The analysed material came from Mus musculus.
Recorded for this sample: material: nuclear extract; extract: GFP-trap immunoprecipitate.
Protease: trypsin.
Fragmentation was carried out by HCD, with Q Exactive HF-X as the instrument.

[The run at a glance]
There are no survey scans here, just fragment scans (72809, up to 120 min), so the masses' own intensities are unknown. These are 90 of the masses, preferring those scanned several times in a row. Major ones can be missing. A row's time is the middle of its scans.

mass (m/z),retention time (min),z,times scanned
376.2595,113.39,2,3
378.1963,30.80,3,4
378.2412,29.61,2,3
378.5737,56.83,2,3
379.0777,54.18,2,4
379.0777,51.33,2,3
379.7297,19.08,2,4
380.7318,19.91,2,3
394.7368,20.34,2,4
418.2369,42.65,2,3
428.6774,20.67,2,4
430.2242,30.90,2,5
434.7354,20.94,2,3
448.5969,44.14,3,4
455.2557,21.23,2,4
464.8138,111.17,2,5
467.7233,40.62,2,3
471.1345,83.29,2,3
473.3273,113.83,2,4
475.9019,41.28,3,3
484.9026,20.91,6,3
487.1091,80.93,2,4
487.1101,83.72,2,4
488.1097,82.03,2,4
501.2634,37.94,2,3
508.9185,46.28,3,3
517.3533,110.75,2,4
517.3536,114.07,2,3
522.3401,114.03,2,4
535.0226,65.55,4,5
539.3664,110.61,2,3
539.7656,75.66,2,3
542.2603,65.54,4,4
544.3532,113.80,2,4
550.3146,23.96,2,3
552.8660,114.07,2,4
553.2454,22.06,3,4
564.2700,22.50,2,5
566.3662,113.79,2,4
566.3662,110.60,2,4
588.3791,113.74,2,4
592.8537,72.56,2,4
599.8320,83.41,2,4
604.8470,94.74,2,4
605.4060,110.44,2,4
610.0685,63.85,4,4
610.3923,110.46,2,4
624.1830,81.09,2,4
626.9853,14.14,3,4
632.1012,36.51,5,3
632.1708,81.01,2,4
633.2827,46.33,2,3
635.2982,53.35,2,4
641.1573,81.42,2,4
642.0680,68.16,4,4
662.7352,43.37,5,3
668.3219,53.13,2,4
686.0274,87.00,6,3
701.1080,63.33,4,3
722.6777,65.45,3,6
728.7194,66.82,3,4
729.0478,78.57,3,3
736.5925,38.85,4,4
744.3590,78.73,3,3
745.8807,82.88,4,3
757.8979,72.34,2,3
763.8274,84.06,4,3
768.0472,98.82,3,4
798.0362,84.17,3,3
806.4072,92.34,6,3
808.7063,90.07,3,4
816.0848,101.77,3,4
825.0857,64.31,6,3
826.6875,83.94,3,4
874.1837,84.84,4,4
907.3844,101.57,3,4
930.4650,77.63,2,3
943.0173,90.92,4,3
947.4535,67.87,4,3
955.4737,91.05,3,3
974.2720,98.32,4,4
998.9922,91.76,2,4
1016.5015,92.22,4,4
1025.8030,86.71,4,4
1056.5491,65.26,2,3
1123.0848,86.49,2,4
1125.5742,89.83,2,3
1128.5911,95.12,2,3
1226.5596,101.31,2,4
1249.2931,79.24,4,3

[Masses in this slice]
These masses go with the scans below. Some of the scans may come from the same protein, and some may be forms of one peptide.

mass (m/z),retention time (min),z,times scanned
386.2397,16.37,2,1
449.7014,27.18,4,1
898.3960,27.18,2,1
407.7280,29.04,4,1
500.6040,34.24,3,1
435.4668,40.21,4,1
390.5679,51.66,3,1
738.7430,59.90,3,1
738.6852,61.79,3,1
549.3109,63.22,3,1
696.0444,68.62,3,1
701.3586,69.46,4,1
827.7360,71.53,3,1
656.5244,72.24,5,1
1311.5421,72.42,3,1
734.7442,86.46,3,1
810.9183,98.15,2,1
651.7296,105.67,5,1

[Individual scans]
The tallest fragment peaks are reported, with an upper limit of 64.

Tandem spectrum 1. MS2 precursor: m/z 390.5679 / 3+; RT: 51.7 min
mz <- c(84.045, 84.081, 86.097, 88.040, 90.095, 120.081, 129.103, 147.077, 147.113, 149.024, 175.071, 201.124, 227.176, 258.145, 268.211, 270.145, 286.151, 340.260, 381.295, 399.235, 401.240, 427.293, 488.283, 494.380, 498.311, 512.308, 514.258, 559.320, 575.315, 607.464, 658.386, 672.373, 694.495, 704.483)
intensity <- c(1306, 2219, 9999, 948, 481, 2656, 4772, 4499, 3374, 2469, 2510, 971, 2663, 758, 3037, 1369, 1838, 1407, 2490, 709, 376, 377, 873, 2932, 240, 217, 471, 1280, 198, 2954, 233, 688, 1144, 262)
Peak assignments: 147.113 [y1 +K], 488.283 [y5], 559.320 [y6 +A], 658.386 [y7 +V], 201.124 [b2 +LS], 512.308 [b5 +TPL], 129.103 [y1-H2O], 84.081 [imm. K-NH3], 86.097 [imm. L/I]
First choice: LSTPLVAVGNAK (prob. 90%)
Source protein: CLIP-associating protein 2 (Clasp2, Q8BRT1)

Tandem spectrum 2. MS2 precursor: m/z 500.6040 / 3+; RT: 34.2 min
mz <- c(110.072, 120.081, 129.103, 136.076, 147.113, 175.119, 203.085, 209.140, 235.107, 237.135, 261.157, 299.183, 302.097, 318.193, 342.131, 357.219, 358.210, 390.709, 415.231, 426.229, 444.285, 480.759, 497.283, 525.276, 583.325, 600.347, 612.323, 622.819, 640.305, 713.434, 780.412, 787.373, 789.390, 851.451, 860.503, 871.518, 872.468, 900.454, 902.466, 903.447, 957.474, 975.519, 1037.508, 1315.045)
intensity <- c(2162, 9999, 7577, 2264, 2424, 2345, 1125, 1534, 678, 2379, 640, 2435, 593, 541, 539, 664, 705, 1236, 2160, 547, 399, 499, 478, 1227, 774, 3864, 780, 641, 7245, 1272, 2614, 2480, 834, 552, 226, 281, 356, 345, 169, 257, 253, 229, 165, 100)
Peak assignments: 147.113 [y1 +K], 261.157 [y2 +N], 358.210 [y3 +P], 415.231 [y4 +G], 600.347 [y6 +GK], 713.434 [y7 +L], 357.219 [y7^2], 860.503 [y8 +F], 975.519 [y9 +D], 299.183 [b3 +RAA], 525.276 [b5 +PE], 640.305 [b6 +D], 787.373 [b7 +F], 900.454 [b8 +L], 957.474 [b9 +G], 129.103 [y1-H2O], 583.325 [y6-NH3], 497.283 [a5], 872.468 [a8], 342.131 [int. PED], 120.081 [imm. F]
First choice: RAAPEDFLGKGPNK (prob. 99%)
Source protein: THO complex subunit 1 (Thoc1, Q8R3N6)

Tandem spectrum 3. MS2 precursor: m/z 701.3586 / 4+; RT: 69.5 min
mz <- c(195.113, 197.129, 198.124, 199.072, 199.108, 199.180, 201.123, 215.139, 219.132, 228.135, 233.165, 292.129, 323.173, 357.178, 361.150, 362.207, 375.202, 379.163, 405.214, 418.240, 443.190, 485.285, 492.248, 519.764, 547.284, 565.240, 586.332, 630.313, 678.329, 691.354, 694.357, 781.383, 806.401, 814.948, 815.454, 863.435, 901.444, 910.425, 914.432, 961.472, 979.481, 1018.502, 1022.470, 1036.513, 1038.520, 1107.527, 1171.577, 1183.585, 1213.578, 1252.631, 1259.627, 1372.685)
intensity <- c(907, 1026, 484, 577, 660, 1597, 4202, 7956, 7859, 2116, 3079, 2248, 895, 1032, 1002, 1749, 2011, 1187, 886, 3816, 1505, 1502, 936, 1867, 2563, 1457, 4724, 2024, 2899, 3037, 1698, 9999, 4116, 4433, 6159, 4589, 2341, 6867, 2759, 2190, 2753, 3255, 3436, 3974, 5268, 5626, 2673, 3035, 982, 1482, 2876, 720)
Peak assignments: 418.240 [y4], 547.284 [y5 +E], 694.357 [y6 +F], 781.383 [y7 +S], 910.425 [y8 +E], 1038.520 [y9 +K], 519.764 [y9^2], 691.354 [y12^2 +ETL], 806.401 [y14^2 +TE], 914.432 [y16^2 +DT], 1022.470 [y18^2 +SE], 1107.527 [y20^2 +GL], 1171.577 [y21^2 +K], 863.435 [y23^3 +FV], 215.139 [b2 +TL], 362.207 [b3 +F], 197.129 [b2-H2O], 201.123 [int. LS], 492.248 [int. KESF]
First choice: TLFVKGLSEDTTEETLKESFEGSVR (prob. 99%)
Source protein: Nucleolin (Ncl, P09405)

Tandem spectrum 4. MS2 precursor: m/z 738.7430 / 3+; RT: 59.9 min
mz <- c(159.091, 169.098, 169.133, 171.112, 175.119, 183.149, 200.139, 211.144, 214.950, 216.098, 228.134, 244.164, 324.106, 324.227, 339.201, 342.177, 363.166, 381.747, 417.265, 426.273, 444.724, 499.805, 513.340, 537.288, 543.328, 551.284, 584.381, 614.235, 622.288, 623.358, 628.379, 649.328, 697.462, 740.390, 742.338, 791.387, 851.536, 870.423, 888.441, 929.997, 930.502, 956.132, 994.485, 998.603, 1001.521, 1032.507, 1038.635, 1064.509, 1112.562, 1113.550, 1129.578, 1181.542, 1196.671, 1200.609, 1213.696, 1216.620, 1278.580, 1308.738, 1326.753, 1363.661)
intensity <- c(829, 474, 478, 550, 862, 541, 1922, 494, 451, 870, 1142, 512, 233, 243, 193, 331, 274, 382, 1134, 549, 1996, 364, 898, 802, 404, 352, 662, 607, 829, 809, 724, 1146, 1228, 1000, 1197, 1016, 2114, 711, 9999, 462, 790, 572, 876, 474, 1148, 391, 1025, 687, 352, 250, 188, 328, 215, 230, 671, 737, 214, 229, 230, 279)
Peak assignments: 791.387 [y7], 888.441 [y8 +P], 444.724 [y8^2], 1001.521 [y9 +L], 1129.578 [y10 +Q], 1216.620 [y11 +S], 929.997 [y17^2], 228.134 [b2 +NI], 851.536 [b8], 426.273 [b8^2], 998.603 [b9 +F], 499.805 [b9^2], 543.328 [b10^2 +S], 1213.696 [b11 +Q], 870.423 [y8-H2O], 1112.562 [y10-NH3], 339.201 [b3-NH3], 381.747 [b7-H2O^2], 417.265 [b8-H2O^2], 1196.671 [b11-NH3], 200.139 [a2], 183.149 [int. PL-CO], 211.144 [int. PL], 216.098 [int. SQ], 324.227 [int. PLL], 363.166 [int. FSQ], 930.502 [y17^2 iso1]
First choice: NIKPLLTAFSQLPGSENEKK (prob. 90%)
Source protein: THO complex subunit 1 (Thoc1, Q8R3N6)

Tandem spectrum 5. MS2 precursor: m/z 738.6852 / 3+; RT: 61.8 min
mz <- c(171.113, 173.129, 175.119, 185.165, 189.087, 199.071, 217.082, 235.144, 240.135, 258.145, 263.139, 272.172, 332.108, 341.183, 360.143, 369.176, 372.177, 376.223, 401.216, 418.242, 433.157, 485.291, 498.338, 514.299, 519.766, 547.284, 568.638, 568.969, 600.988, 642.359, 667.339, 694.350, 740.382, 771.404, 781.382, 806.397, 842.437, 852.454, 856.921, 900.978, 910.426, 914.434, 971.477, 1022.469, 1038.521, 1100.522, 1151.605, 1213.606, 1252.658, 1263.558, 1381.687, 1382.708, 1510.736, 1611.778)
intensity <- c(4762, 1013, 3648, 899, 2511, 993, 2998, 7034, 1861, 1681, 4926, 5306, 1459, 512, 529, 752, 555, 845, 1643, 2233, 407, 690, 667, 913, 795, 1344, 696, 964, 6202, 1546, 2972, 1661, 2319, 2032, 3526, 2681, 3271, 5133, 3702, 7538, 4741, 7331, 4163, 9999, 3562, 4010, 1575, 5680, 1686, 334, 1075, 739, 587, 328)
Relative to scan 3, this peptide measures about 588.37 Da lighter. The peaks in common include scan 3's y6, y7, y8, y9, y9^2, y14^2, y16^2 and y18^2.
Peak assignments: 175.119 [y1 +R], 418.242 [y4 +GSV], 547.284 [y5 +E], 694.350 [y6 +F], 781.382 [y7 +S], 910.426 [y8 +E], 1038.521 [y9 +K], 519.766 [y9^2], 1151.605 [y10 +L], 1252.658 [y11 +T], 1381.687 [y12 +E], 1510.736 [y13 +E], 1611.778 [y14 +T], 806.397 [y14^2], 856.921 [y15^2 +T], 914.434 [y16^2 +D], 1022.469 [y18^2 +SE], 171.113 [b2 +GL], 258.145 [b3 +S], 401.216 [y4-NH3], 240.135 [b3-H2O], 369.176 [b4-H2O], 189.087 [int. SE-CO], 199.071 [int. SE-H2O], 217.082 [int. SE], 332.108 [int. SED], 360.143 [int. TEE], 433.157 [int. SEDT]
First choice: GLSEDTTEETLKESFEGSVR (prob. 99%)
Source protein: Nucleolin (Ncl, P09405)
Probable co-eluting peptide: YVLEEAEQLEPR (2+, m/z 738.37): 263.139 [b2], 272.172 [y2], 376.223 [b3], 514.299 [y4], 642.359 [y5], 771.404 [y6], 842.437 [y7], 971.477 [y8], 1100.522 [y9], 1213.606 [y10]

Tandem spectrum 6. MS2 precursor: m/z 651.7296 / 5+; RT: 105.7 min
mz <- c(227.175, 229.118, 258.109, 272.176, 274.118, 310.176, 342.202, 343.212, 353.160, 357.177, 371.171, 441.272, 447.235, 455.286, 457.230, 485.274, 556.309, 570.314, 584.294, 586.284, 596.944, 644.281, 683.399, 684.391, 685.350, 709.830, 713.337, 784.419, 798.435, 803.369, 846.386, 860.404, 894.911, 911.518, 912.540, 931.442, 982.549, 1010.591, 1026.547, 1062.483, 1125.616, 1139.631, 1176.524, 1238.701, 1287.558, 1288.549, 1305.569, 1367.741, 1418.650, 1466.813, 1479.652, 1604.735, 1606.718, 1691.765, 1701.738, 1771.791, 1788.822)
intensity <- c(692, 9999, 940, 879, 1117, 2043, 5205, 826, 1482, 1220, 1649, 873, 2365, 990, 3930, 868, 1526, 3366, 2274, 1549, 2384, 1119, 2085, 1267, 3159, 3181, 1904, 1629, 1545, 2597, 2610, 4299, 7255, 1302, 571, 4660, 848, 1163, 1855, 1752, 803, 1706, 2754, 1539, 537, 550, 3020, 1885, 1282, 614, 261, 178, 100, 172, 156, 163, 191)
Peak assignments: 310.176 [y2 +YK], 447.235 [y3 +H], 584.294 [y4 +H], 713.337 [y5 +E], 860.404 [y6 +F], 931.442 [y7 +A], 1062.483 [y8 +M], 1176.524 [y9 +N], 1305.569 [y10 +E], 1418.650 [y11 +L], 709.830 [y11^2], 1604.735 [y12 +W], 1691.765 [y13 +S], 846.386 [y13^2], 1788.822 [y14 +P], 894.911 [y14^2], 596.944 [y14^3], 229.118 [b2 +DL], 342.202 [b3 +L], 457.230 [b4 +D], 570.314 [b5 +L], 683.399 [b6 +L], 982.549 [b9 +VEA], 1238.701 [b11 +KQ], 1367.741 [b12 +E], 1466.813 [b13 +V], 1287.558 [y10-H2O], 1288.549 [y10-NH3], 644.281 [y10-H2O^2], 1771.791 [y14-NH3], 227.175 [int. LL], 258.109 [int. QE], 274.118 [int. SW], 353.160 [int. PSW-H2O], 357.177 [int. QEV], 371.171 [int. PSW], 441.272 [int. DLLV], 455.286 [int. LLDL], 485.274 [int. KQEV]
First choice: DLLDLLVEAKQEVPSWLENMAFEHHYK (prob. 99%)
Source protein: ATP-dependent RNA helicase DDX3X (Ddx3x, Q62167) (or a close relative)

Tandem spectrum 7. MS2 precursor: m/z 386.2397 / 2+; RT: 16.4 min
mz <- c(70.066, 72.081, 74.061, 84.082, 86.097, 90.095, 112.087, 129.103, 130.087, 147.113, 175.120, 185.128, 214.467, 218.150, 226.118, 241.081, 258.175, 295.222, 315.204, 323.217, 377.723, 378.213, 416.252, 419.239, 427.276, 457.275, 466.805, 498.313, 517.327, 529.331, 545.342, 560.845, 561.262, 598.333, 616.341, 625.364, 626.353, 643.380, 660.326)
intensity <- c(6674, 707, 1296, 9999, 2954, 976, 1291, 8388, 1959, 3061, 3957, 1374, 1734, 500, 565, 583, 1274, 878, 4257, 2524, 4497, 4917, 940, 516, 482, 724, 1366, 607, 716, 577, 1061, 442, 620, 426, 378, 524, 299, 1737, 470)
Peak assignments: 147.113 [y1 +K], 218.150 [y2 +A], 315.204 [y3 +P], 416.252 [y4 +T], 529.331 [y5 +I], 643.380 [y6 +N], 457.275 [b4], 625.364 [b6 +PA], 129.103 [y1-H2O], 130.087 [y1-NH3], 626.353 [y6-NH3], 226.118 [b2-NH3], 377.723 [parent-NH3^2], 70.066 [imm. P], 74.061 [imm. T], 84.082 [imm. K-NH3], 86.097 [imm. L/I]
First choice: KNITPAK (prob. 99%)
Source protein: Nucleolin (Ncl, P09405)

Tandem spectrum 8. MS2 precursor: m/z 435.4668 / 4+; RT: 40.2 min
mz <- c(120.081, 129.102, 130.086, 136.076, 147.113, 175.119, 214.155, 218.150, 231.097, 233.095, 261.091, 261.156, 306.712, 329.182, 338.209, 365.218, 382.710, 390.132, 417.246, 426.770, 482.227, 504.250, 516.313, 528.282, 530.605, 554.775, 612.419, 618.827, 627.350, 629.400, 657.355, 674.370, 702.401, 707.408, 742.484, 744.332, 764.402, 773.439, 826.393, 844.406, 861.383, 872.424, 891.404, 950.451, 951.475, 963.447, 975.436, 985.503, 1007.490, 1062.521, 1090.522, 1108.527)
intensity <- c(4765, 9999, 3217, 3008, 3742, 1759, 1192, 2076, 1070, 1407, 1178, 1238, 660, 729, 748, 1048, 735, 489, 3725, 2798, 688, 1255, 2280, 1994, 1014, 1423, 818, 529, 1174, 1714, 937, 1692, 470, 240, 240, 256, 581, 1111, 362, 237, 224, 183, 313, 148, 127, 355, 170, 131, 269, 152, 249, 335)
Peak assignments: 147.113 [y1 +K], 218.150 [y2 +A], 365.218 [y3 +F], 528.282 [y4 +Y], 627.350 [y5 +V], 764.402 [y6 +H], 382.710 [y6^2], 1007.490 [y9 +GGE], 504.250 [y9^2], 554.775 [y10^2 +T], 618.827 [y11^2 +K], 261.091 [b2 +ME], 390.132 [b3 +E], 975.436 [b9], 129.102 [y1-H2O], 130.086 [y1-NH3], 1090.522 [y10-H2O], 233.095 [a2], 120.081 [imm. F], 136.076 [imm. Y]
First choice: MEELKTGGEHVYFAK (prob. 99%)
Source protein: THO complex subunit 1 (Thoc1, Q8R3N6)

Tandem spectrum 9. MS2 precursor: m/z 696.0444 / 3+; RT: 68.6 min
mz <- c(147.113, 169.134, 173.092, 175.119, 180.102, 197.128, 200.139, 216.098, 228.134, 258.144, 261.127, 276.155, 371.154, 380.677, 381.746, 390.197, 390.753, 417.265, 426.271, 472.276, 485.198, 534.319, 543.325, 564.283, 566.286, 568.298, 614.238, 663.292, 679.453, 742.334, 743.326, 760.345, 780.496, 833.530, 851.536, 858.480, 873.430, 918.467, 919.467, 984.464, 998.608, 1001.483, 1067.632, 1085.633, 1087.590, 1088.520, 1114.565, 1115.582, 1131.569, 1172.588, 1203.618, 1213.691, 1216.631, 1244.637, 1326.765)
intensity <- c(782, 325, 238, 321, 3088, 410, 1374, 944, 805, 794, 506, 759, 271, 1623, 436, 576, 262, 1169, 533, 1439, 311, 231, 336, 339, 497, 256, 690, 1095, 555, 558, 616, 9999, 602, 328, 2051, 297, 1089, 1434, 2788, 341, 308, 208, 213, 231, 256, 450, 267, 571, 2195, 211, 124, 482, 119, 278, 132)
Compared with scan 4, this peptide measures about 128.10 Da lighter. Recurring here: that scan's b2, b8, b8^2, b9, b10^2 and b11. Shifted by that mass, divided by the ion's charge: that scan's y7 to 663.292 (y6 here), y8 to 760.345 (y7 here), y8^2 to 380.677 (y7^2 here), y9 to 873.430 (y8 here), y10 to 1001.483 (y9 here).
Peak assignments: 147.113 [y1 +K], 276.155 [y2 +E], 390.197 [y3 +N], 663.292 [y6 +GSE], 760.345 [y7 +P], 380.677 [y7^2], 873.430 [y8 +L], 1001.483 [y9 +Q], 1088.520 [y10 +S], 228.134 [b2 +NI], 679.453 [b6], 780.496 [b7 +T], 390.753 [b7^2], 851.536 [b8 +A], 426.271 [b8^2], 998.608 [b9 +F], 1085.633 [b10 +S], 543.325 [b10^2], 1213.691 [b11 +Q], 1326.765 [b12 +L], 258.144 [y2-H2O], 742.334 [y7-H2O], 743.326 [y7-NH3], 984.464 [y9-NH3], 381.746 [b7-H2O^2], 833.530 [b8-H2O], 417.265 [b8-H2O^2], 1067.632 [b10-H2O], 534.319 [b10-H2O^2], 200.139 [a2], 173.092 [int. TA], 216.098 [int. SQ], 371.154 [int. PGSE], 485.198 [int. PGSEN], 614.238 [int. PGSENE]
First choice: NIKPLLTAFSQLPGSENEK (prob. 99%)
Source protein: THO complex subunit 1 (Thoc1, Q8R3N6)

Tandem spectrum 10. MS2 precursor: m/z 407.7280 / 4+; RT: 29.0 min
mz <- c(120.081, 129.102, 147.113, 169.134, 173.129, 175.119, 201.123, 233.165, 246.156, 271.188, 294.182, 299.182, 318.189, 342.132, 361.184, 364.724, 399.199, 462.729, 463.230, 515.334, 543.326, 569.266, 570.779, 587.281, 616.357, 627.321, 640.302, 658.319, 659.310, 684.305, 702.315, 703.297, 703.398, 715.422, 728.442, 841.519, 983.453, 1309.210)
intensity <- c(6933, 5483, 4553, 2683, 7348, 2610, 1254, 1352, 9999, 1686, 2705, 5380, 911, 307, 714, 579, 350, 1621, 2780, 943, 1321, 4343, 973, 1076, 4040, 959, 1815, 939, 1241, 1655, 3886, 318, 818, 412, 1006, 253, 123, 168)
Against scan 2, this peptide measures about 128.09 Da heavier. The peaks in common include that scan's b3, b6 and y1. Shifted by that mass: that scan's y4 to 543.326 (y5 here), y6 to 728.442 (y7 here), y7 to 841.519 (y8 here).
Peak assignments: 147.113 [y1 +K], 543.326 [y5], 728.442 [y7 +GK], 364.724 [y7^2], 841.519 [y8 +L], 299.182 [b3 +RAA], 640.302 [b6 +PED], 129.102 [y1-H2O], 271.188 [a3], 342.132 [int. PED], 120.081 [imm. F]
First choice: RAAPEDFLGKGPNKK (prob. 90%)
Source protein: THO complex subunit 1 (Thoc1, Q8R3N6)

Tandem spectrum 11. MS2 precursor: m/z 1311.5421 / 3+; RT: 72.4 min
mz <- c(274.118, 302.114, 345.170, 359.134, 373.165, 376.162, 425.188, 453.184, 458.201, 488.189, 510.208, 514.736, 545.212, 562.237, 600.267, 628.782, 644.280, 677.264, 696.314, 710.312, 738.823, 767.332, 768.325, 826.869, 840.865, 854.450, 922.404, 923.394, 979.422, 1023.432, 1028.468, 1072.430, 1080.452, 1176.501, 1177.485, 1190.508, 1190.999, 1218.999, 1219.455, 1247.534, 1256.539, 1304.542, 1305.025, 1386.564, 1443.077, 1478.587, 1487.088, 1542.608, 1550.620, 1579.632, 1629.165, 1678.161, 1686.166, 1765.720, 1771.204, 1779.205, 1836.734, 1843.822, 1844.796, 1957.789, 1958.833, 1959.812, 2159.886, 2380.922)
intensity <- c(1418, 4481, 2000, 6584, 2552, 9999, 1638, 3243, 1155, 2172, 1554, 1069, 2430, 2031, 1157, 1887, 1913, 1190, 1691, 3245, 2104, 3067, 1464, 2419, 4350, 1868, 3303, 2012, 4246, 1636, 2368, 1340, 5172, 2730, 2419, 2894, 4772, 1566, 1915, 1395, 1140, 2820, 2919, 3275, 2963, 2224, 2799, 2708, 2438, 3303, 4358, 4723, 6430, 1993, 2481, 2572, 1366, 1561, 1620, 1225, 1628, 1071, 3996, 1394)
Peak assignments: 376.162 [y3 +WGN], 562.237 [y4 +W], 677.264 [y5 +D], 453.184 [b6], 510.208 [b7 +G], 1028.468 [b12], 514.736 [b12^2], 600.267 [b15^2 +GGG], 1256.539 [b16 +G], 628.782 [b16^2], 710.312 [b17^2 +Y], 738.823 [b18^2 +G], 767.332 [b19^2 +G], 840.865 [b20^2 +F], 1843.822 [b21 +Y], 922.404 [b21^2], 979.422 [b22^2 +N], 2159.886 [b24 +SD], 1080.452 [b24^2], 1190.508 [b26^2 +GY], 1218.999 [b27^2 +G], 1247.534 [b28^2 +G], 1304.542 [b29^2 +N], 1443.077 [b31^2 +YN], 1550.620 [b33^2 +SQ], 1686.166 [b36^2 +GVD], 1779.205 [b37^2 +W], 359.134 [y3-NH3], 545.212 [y4-NH3], 1478.587 [y13-H2O], 1957.789 [y18-H2O], 425.188 [a6], 274.118 [int. DW-CO], 302.114 [int. DW], 345.170 [int. WW-CO], 373.165 [int. WW], 458.201 [int. GVDW], 488.189 [int. DWW]
First choice: SGGGGHGGSR[Methyl]GFGGGGYGGFYNSDGYGGNYNSQGVDWWGN (prob. 99%)
Source protein: ATP-dependent RNA helicase DDX3X (Ddx3x, Q62167)

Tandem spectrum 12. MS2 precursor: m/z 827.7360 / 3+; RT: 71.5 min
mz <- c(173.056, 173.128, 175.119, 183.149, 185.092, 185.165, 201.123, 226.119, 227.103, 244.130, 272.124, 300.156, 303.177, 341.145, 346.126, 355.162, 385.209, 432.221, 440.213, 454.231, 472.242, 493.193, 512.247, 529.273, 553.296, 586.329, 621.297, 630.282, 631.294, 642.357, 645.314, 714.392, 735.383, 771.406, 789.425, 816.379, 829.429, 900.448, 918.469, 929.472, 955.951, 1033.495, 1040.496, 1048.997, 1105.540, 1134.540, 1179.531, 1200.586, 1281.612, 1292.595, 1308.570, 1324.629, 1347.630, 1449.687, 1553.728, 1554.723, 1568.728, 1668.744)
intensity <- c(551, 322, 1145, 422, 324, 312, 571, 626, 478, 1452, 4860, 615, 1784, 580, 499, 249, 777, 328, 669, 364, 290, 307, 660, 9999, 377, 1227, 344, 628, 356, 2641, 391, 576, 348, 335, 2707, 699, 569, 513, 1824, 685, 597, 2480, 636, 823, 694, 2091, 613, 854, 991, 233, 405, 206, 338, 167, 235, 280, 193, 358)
Peak assignments: 175.119 [y1 +R], 303.177 [y2 +Q], 432.221 [y3 +E], 529.273 [y4 +P], 642.357 [y5 +L], 789.425 [y6 +F], 918.469 [y7 +E], 1033.495 [y8 +D], 1134.540 [y9 +T], 1281.612 [y10 +F], 1553.728 [y13 +SGQ], 1668.744 [y14 +D], 955.951 [y16^2 +NK], 1048.997 [y18^2 +SV], 1105.540 [y19^2 +I], 173.056 [b2 +DG], 272.124 [b3 +V], 385.209 [b4 +I], 472.242 [b5 +S], 1200.586 [b12], 512.247 [y4-NH3], 454.231 [b5-H2O], 553.296 [b6-H2O], 244.130 [a3], 173.128 [int. IS-CO], 201.123 [int. IS], 227.103 [int. PE], 346.126 [int. TDE], 355.162 [int. PEQ], 493.193 [int. FTDE], 1554.723 [y13 iso1]
First choice: DGVISVNKDSGQFTDEFLPEQR (prob. 99%)
Source protein: Nidogen-2 (Nid2, O88322)

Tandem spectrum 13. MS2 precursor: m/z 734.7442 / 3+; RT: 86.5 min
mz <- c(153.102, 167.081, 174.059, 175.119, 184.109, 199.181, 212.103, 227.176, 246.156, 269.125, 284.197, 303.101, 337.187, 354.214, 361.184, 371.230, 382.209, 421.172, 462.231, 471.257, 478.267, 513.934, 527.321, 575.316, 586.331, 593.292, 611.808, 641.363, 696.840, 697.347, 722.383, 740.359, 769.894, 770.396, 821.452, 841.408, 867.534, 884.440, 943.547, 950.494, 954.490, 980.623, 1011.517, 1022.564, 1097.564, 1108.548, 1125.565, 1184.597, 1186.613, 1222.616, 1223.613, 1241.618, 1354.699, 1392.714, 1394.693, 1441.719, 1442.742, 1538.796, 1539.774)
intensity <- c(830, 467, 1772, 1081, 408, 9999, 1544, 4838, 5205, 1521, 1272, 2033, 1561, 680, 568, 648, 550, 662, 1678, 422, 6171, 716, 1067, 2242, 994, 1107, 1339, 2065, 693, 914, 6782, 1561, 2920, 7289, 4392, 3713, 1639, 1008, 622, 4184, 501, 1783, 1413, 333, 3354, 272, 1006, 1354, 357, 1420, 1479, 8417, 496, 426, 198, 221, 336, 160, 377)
Peak assignments: 478.267 [y4], 593.292 [y5 +D], 740.359 [y6 +F], 841.408 [y7 +T], 954.490 [y8 +L], 1011.517 [y9 +G], 1125.565 [y10 +N], 1222.616 [y11 +P], 611.808 [y11^2], 1392.714 [y13 +GL], 227.176 [b2 +IL], 867.534 [b8], 980.623 [b9 +L], 1108.548 [y10-NH3], 199.181 [a2], 269.125 [int. PNG], 382.209 [int. GLPN], 471.257 [int. INKD], 1223.613 [y11 iso1]
First choice: ILINKDIGLPNGLTFDPFSK (prob. 99%)
Source protein: Nidogen-2 (Nid2, O88322)
Probable co-eluting peptide: LLGSFEVFITDAR (2+, m/z 734.40): 175.119 [y1], 246.156 [y2], 284.197 [b3], 361.184 [y3], 371.230 [b4], 462.231 [y4], 575.316 [y5], 722.383 [y6], 821.452 [y7], 950.494 [y8], 1097.564 [y9], 1184.597 [y10], 1241.618 [y11], 1354.699 [y12]

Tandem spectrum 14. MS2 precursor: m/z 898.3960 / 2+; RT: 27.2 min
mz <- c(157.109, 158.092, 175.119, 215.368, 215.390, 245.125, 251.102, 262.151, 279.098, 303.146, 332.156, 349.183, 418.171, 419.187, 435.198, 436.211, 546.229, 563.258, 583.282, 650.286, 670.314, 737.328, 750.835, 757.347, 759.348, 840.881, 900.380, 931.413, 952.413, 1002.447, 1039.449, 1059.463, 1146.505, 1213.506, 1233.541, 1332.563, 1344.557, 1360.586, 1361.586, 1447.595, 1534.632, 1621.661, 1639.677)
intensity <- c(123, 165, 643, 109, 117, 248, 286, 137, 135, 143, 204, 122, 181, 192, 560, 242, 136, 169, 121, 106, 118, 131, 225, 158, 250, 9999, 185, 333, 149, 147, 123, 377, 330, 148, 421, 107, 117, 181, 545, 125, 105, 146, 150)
Peak assignments: 175.119 [y1 +R], 262.151 [y2 +S], 349.183 [y3 +S], 436.211 [y4 +S], 583.282 [y5 +F], 670.314 [y6 +S], 757.347 [y7 +S], 931.413 [y9 +SS], 1002.447 [y10 +A], 1059.463 [y11 +G], 1146.505 [y12 +S], 1233.541 [y13 +S], 1361.586 [y14 +Q], 759.348 [y15^2 +R], 840.881 [y16^2 +Y], 279.098 [b2 +DY], 435.198 [b3 +R], 563.258 [b4 +Q], 650.286 [b5 +S], 737.328 [b6 +S], 952.413 [b9 +GAS], 1039.449 [b10 +S], 1213.506 [b12 +SS], 1360.586 [b13 +F], 1447.595 [b14 +S], 1534.632 [b15 +S], 1621.661 [b16 +S], 157.109 [y1-H2O], 158.092 [y1-NH3], 245.125 [y2-NH3], 332.156 [y3-NH3], 419.187 [y4-NH3], 1344.557 [y14-NH3], 750.835 [y15-NH3^2], 418.171 [b3-NH3], 546.229 [b4-NH3], 251.102 [a2]
First choice: DYRQSSGASSSSFSSSR (prob. 99%)
Source protein: ATP-dependent RNA helicase DDX3X (Ddx3x, Q62167)

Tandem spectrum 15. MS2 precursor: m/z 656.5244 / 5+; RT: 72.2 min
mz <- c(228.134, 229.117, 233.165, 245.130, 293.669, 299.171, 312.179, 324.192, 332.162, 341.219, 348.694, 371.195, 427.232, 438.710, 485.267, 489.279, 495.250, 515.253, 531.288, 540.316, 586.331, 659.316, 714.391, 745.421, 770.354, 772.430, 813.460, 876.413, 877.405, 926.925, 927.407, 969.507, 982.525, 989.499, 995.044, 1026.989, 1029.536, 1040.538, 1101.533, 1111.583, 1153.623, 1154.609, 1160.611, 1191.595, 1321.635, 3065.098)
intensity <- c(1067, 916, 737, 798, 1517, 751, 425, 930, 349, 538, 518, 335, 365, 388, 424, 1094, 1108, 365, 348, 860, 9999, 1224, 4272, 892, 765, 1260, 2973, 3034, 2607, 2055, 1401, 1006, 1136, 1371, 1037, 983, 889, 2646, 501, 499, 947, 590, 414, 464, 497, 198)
Peak assignments: 245.130 [y5^3], 659.316 [y9^2], 926.925 [y14^2], 1026.989 [y16^2 +SI], 341.219 [b3 +VIQ], 324.192 [b3-NH3]
First choice: VIQNHLNYPFSIVSYADHFYHTDWRR (prob. 90%)
Source protein: Nidogen-2 (Nid2, O88322)

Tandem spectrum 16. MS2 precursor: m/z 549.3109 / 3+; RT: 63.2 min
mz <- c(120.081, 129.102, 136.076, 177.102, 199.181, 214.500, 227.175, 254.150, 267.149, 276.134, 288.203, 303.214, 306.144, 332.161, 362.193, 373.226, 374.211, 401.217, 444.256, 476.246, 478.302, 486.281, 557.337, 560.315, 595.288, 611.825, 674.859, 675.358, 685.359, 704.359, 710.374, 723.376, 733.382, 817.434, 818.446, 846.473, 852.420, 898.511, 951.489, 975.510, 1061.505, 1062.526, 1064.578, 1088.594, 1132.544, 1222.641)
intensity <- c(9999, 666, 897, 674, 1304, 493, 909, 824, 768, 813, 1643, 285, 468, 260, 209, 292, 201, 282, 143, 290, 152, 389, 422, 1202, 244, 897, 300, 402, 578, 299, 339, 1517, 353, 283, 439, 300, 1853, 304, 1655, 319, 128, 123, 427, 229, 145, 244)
Peak assignments: 288.203 [y2 +IR], 733.382 [y6], 846.473 [y7 +I], 975.510 [y8 +E], 1088.594 [y9 +L], 674.859 [y11^2 +PY], 710.374 [y12^2 +A], 227.175 [b2 +IL], 199.181 [a2], 136.076 [imm. Y], 675.358 [y11^2 iso1]
First choice: ILAPYLEIKDSDIR (prob. 99%)
Source protein: THO complex subunit 1 (Thoc1, Q8R3N6)
Probable co-eluting peptide: AGFFGTIVEYGAERK (3+, m/z 548.95): 276.134 [b3], 303.214 [y2], 560.315 [y5], 723.376 [y6], 852.420 [y7], 951.489 [y8], 1064.578 [y9], 1222.641 [y11]

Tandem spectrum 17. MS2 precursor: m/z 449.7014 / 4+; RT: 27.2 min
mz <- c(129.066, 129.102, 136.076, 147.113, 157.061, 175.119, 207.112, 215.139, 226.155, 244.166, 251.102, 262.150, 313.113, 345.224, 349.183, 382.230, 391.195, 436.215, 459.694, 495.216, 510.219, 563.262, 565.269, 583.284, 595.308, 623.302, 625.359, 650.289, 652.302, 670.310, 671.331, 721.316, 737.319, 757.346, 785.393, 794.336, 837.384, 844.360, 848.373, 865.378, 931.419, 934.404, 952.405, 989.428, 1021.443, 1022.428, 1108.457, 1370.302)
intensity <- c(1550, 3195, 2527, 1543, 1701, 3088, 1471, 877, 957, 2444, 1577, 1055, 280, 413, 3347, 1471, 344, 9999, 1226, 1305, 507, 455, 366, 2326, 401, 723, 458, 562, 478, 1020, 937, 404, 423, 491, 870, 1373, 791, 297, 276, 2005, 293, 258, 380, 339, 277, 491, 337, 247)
Same neutral mass as scan 14, at another charge and at about the same time. The peaks in common include scan 14's y1, y2, y3, y4, y5, y6, y7 and y9.
Peak assignments: 175.119 [y1 +R], 262.150 [y2 +S], 349.183 [y3 +S], 436.215 [y4 +S], 583.284 [y5 +F], 670.310 [y6 +S], 757.346 [y7 +S], 931.419 [y9 +SS], 563.262 [b4], 650.289 [b5 +S], 737.319 [b6 +S], 794.336 [b7 +G], 865.378 [b8 +A], 952.405 [b9 +S], 565.269 [y5-H2O], 652.302 [y6-H2O], 934.404 [b9-H2O], 1021.443 [b10-H2O], 1022.428 [b10-NH3], 1108.457 [b11-H2O], 251.102 [a2], 837.384 [a8], 129.066 [int. GA], 136.076 [imm. Y]
First choice: DYRQSSGASSSSFSSSR (prob. 99%)
Source protein: ATP-dependent RNA helicase DDX3X (Ddx3x, Q62167)

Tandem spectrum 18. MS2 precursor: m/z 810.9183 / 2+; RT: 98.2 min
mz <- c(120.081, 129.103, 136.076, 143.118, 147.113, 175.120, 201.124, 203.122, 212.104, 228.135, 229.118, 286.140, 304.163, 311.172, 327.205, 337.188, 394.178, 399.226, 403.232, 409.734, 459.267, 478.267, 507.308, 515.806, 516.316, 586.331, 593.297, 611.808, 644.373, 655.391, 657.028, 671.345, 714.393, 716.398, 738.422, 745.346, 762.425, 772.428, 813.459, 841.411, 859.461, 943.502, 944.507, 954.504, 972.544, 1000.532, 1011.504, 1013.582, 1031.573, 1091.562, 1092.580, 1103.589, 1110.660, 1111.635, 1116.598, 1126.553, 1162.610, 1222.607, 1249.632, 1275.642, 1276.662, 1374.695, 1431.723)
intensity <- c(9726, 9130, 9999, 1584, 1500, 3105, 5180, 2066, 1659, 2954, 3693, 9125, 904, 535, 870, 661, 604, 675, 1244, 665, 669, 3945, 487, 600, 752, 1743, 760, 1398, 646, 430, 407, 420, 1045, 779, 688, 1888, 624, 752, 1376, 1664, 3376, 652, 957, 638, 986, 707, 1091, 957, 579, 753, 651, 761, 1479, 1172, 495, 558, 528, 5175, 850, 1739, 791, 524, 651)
Against scan 13, the neutral mass is about 581.39 Da lighter. Shared peaks include that scan's y4, y5, y7, y8, y9, y11 and y11^2. Shifted by that mass: that scan's b8 to 286.140 (b3 here), b9 to 399.226 (b4 here).
Peak assignments: 147.113 [y1 +K], 478.267 [y4 +PFS], 593.297 [y5 +D], 841.411 [y7 +TF], 954.504 [y8 +L], 1011.504 [y9 +G], 1222.607 [y11 +PN], 611.808 [y11^2], 229.118 [b2 +DI], 286.140 [b3 +G], 399.226 [b4 +L], 129.103 [y1-H2O], 1374.695 [y13-H2O], 762.425 [b8-H2O], 1126.553 [b11-NH3], 201.124 [a2], 212.104 [int. PN], 120.081 [imm. F]
First choice: DIGLPNGLTFDPFSK (prob. 99%)
Source protein: Nidogen-2 (Nid2, O88322)

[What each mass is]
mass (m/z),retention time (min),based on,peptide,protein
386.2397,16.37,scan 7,KNITPAK,Ncl
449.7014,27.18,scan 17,DYRQSSGASSSSFSSSR,Ddx3x
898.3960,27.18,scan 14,DYRQSSGASSSSFSSSR,Ddx3x
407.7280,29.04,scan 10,RAAPEDFLGKGPNKK,Thoc1
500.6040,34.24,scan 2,RAAPEDFLGKGPNK,Thoc1
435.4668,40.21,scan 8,MEELKTGGEHVYFAK,Thoc1
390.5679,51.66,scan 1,LSTPLVAVGNAK,Clasp2
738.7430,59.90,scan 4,NIKPLLTAFSQLPGSENEKK,Thoc1
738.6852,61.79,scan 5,GLSEDTTEETLKESFEGSVR,Ncl
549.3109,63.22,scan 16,ILAPYLEIKDSDIR,Thoc1
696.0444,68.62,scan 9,NIKPLLTAFSQLPGSENEK,Thoc1
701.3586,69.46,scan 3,TLFVKGLSEDTTEETLKESFEGSVR,Ncl
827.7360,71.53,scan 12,DGVISVNKDSGQFTDEFLPEQR,Nid2
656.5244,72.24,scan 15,VIQNHLNYPFSIVSYADHFYHTDWRR,Nid2
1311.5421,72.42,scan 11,SGGGGHGGSR[Methyl]GFGGGGYGGFYNSDGYGGNYNSQGVDWWGN,Ddx3x
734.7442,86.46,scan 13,ILINKDIGLPNGLTFDPFSK,Nid2
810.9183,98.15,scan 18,DIGLPNGLTFDPFSK,Nid2
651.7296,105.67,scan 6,DLLDLLVEAKQEVPSWLENMAFEHHYK,Ddx3x (or a close relative)

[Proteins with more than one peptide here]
- Scans 2, 4, 8, 9, 10 and 16: 6 peptides of THO complex subunit 1 (Thoc1, Q8R3N6). These scans cover residues 29-48, 286-300, 416-430 and 587-600 of its 657 residues.
- Scans 3, 5 and 7: 3 peptides of Nucleolin (Ncl, P09405). These scans cover residues 96-102 and 570-594 of its 707 residues.
- Scans 6, 11, 14 and 17: 3 peptides of ATP-dependent RNA helicase DDX3X (Ddx3x, Q62167). These scans cover residues 555-581, 601-617 and 623-662 of its 662 residues. 1 of the peptides could also come from a close relative.
- Scans 12, 13, 15 and 18: 4 peptides of Nidogen-2 (Nid2, O88322). These scans cover residues 1295-1314 and 1338-1385 of its 1403 residues.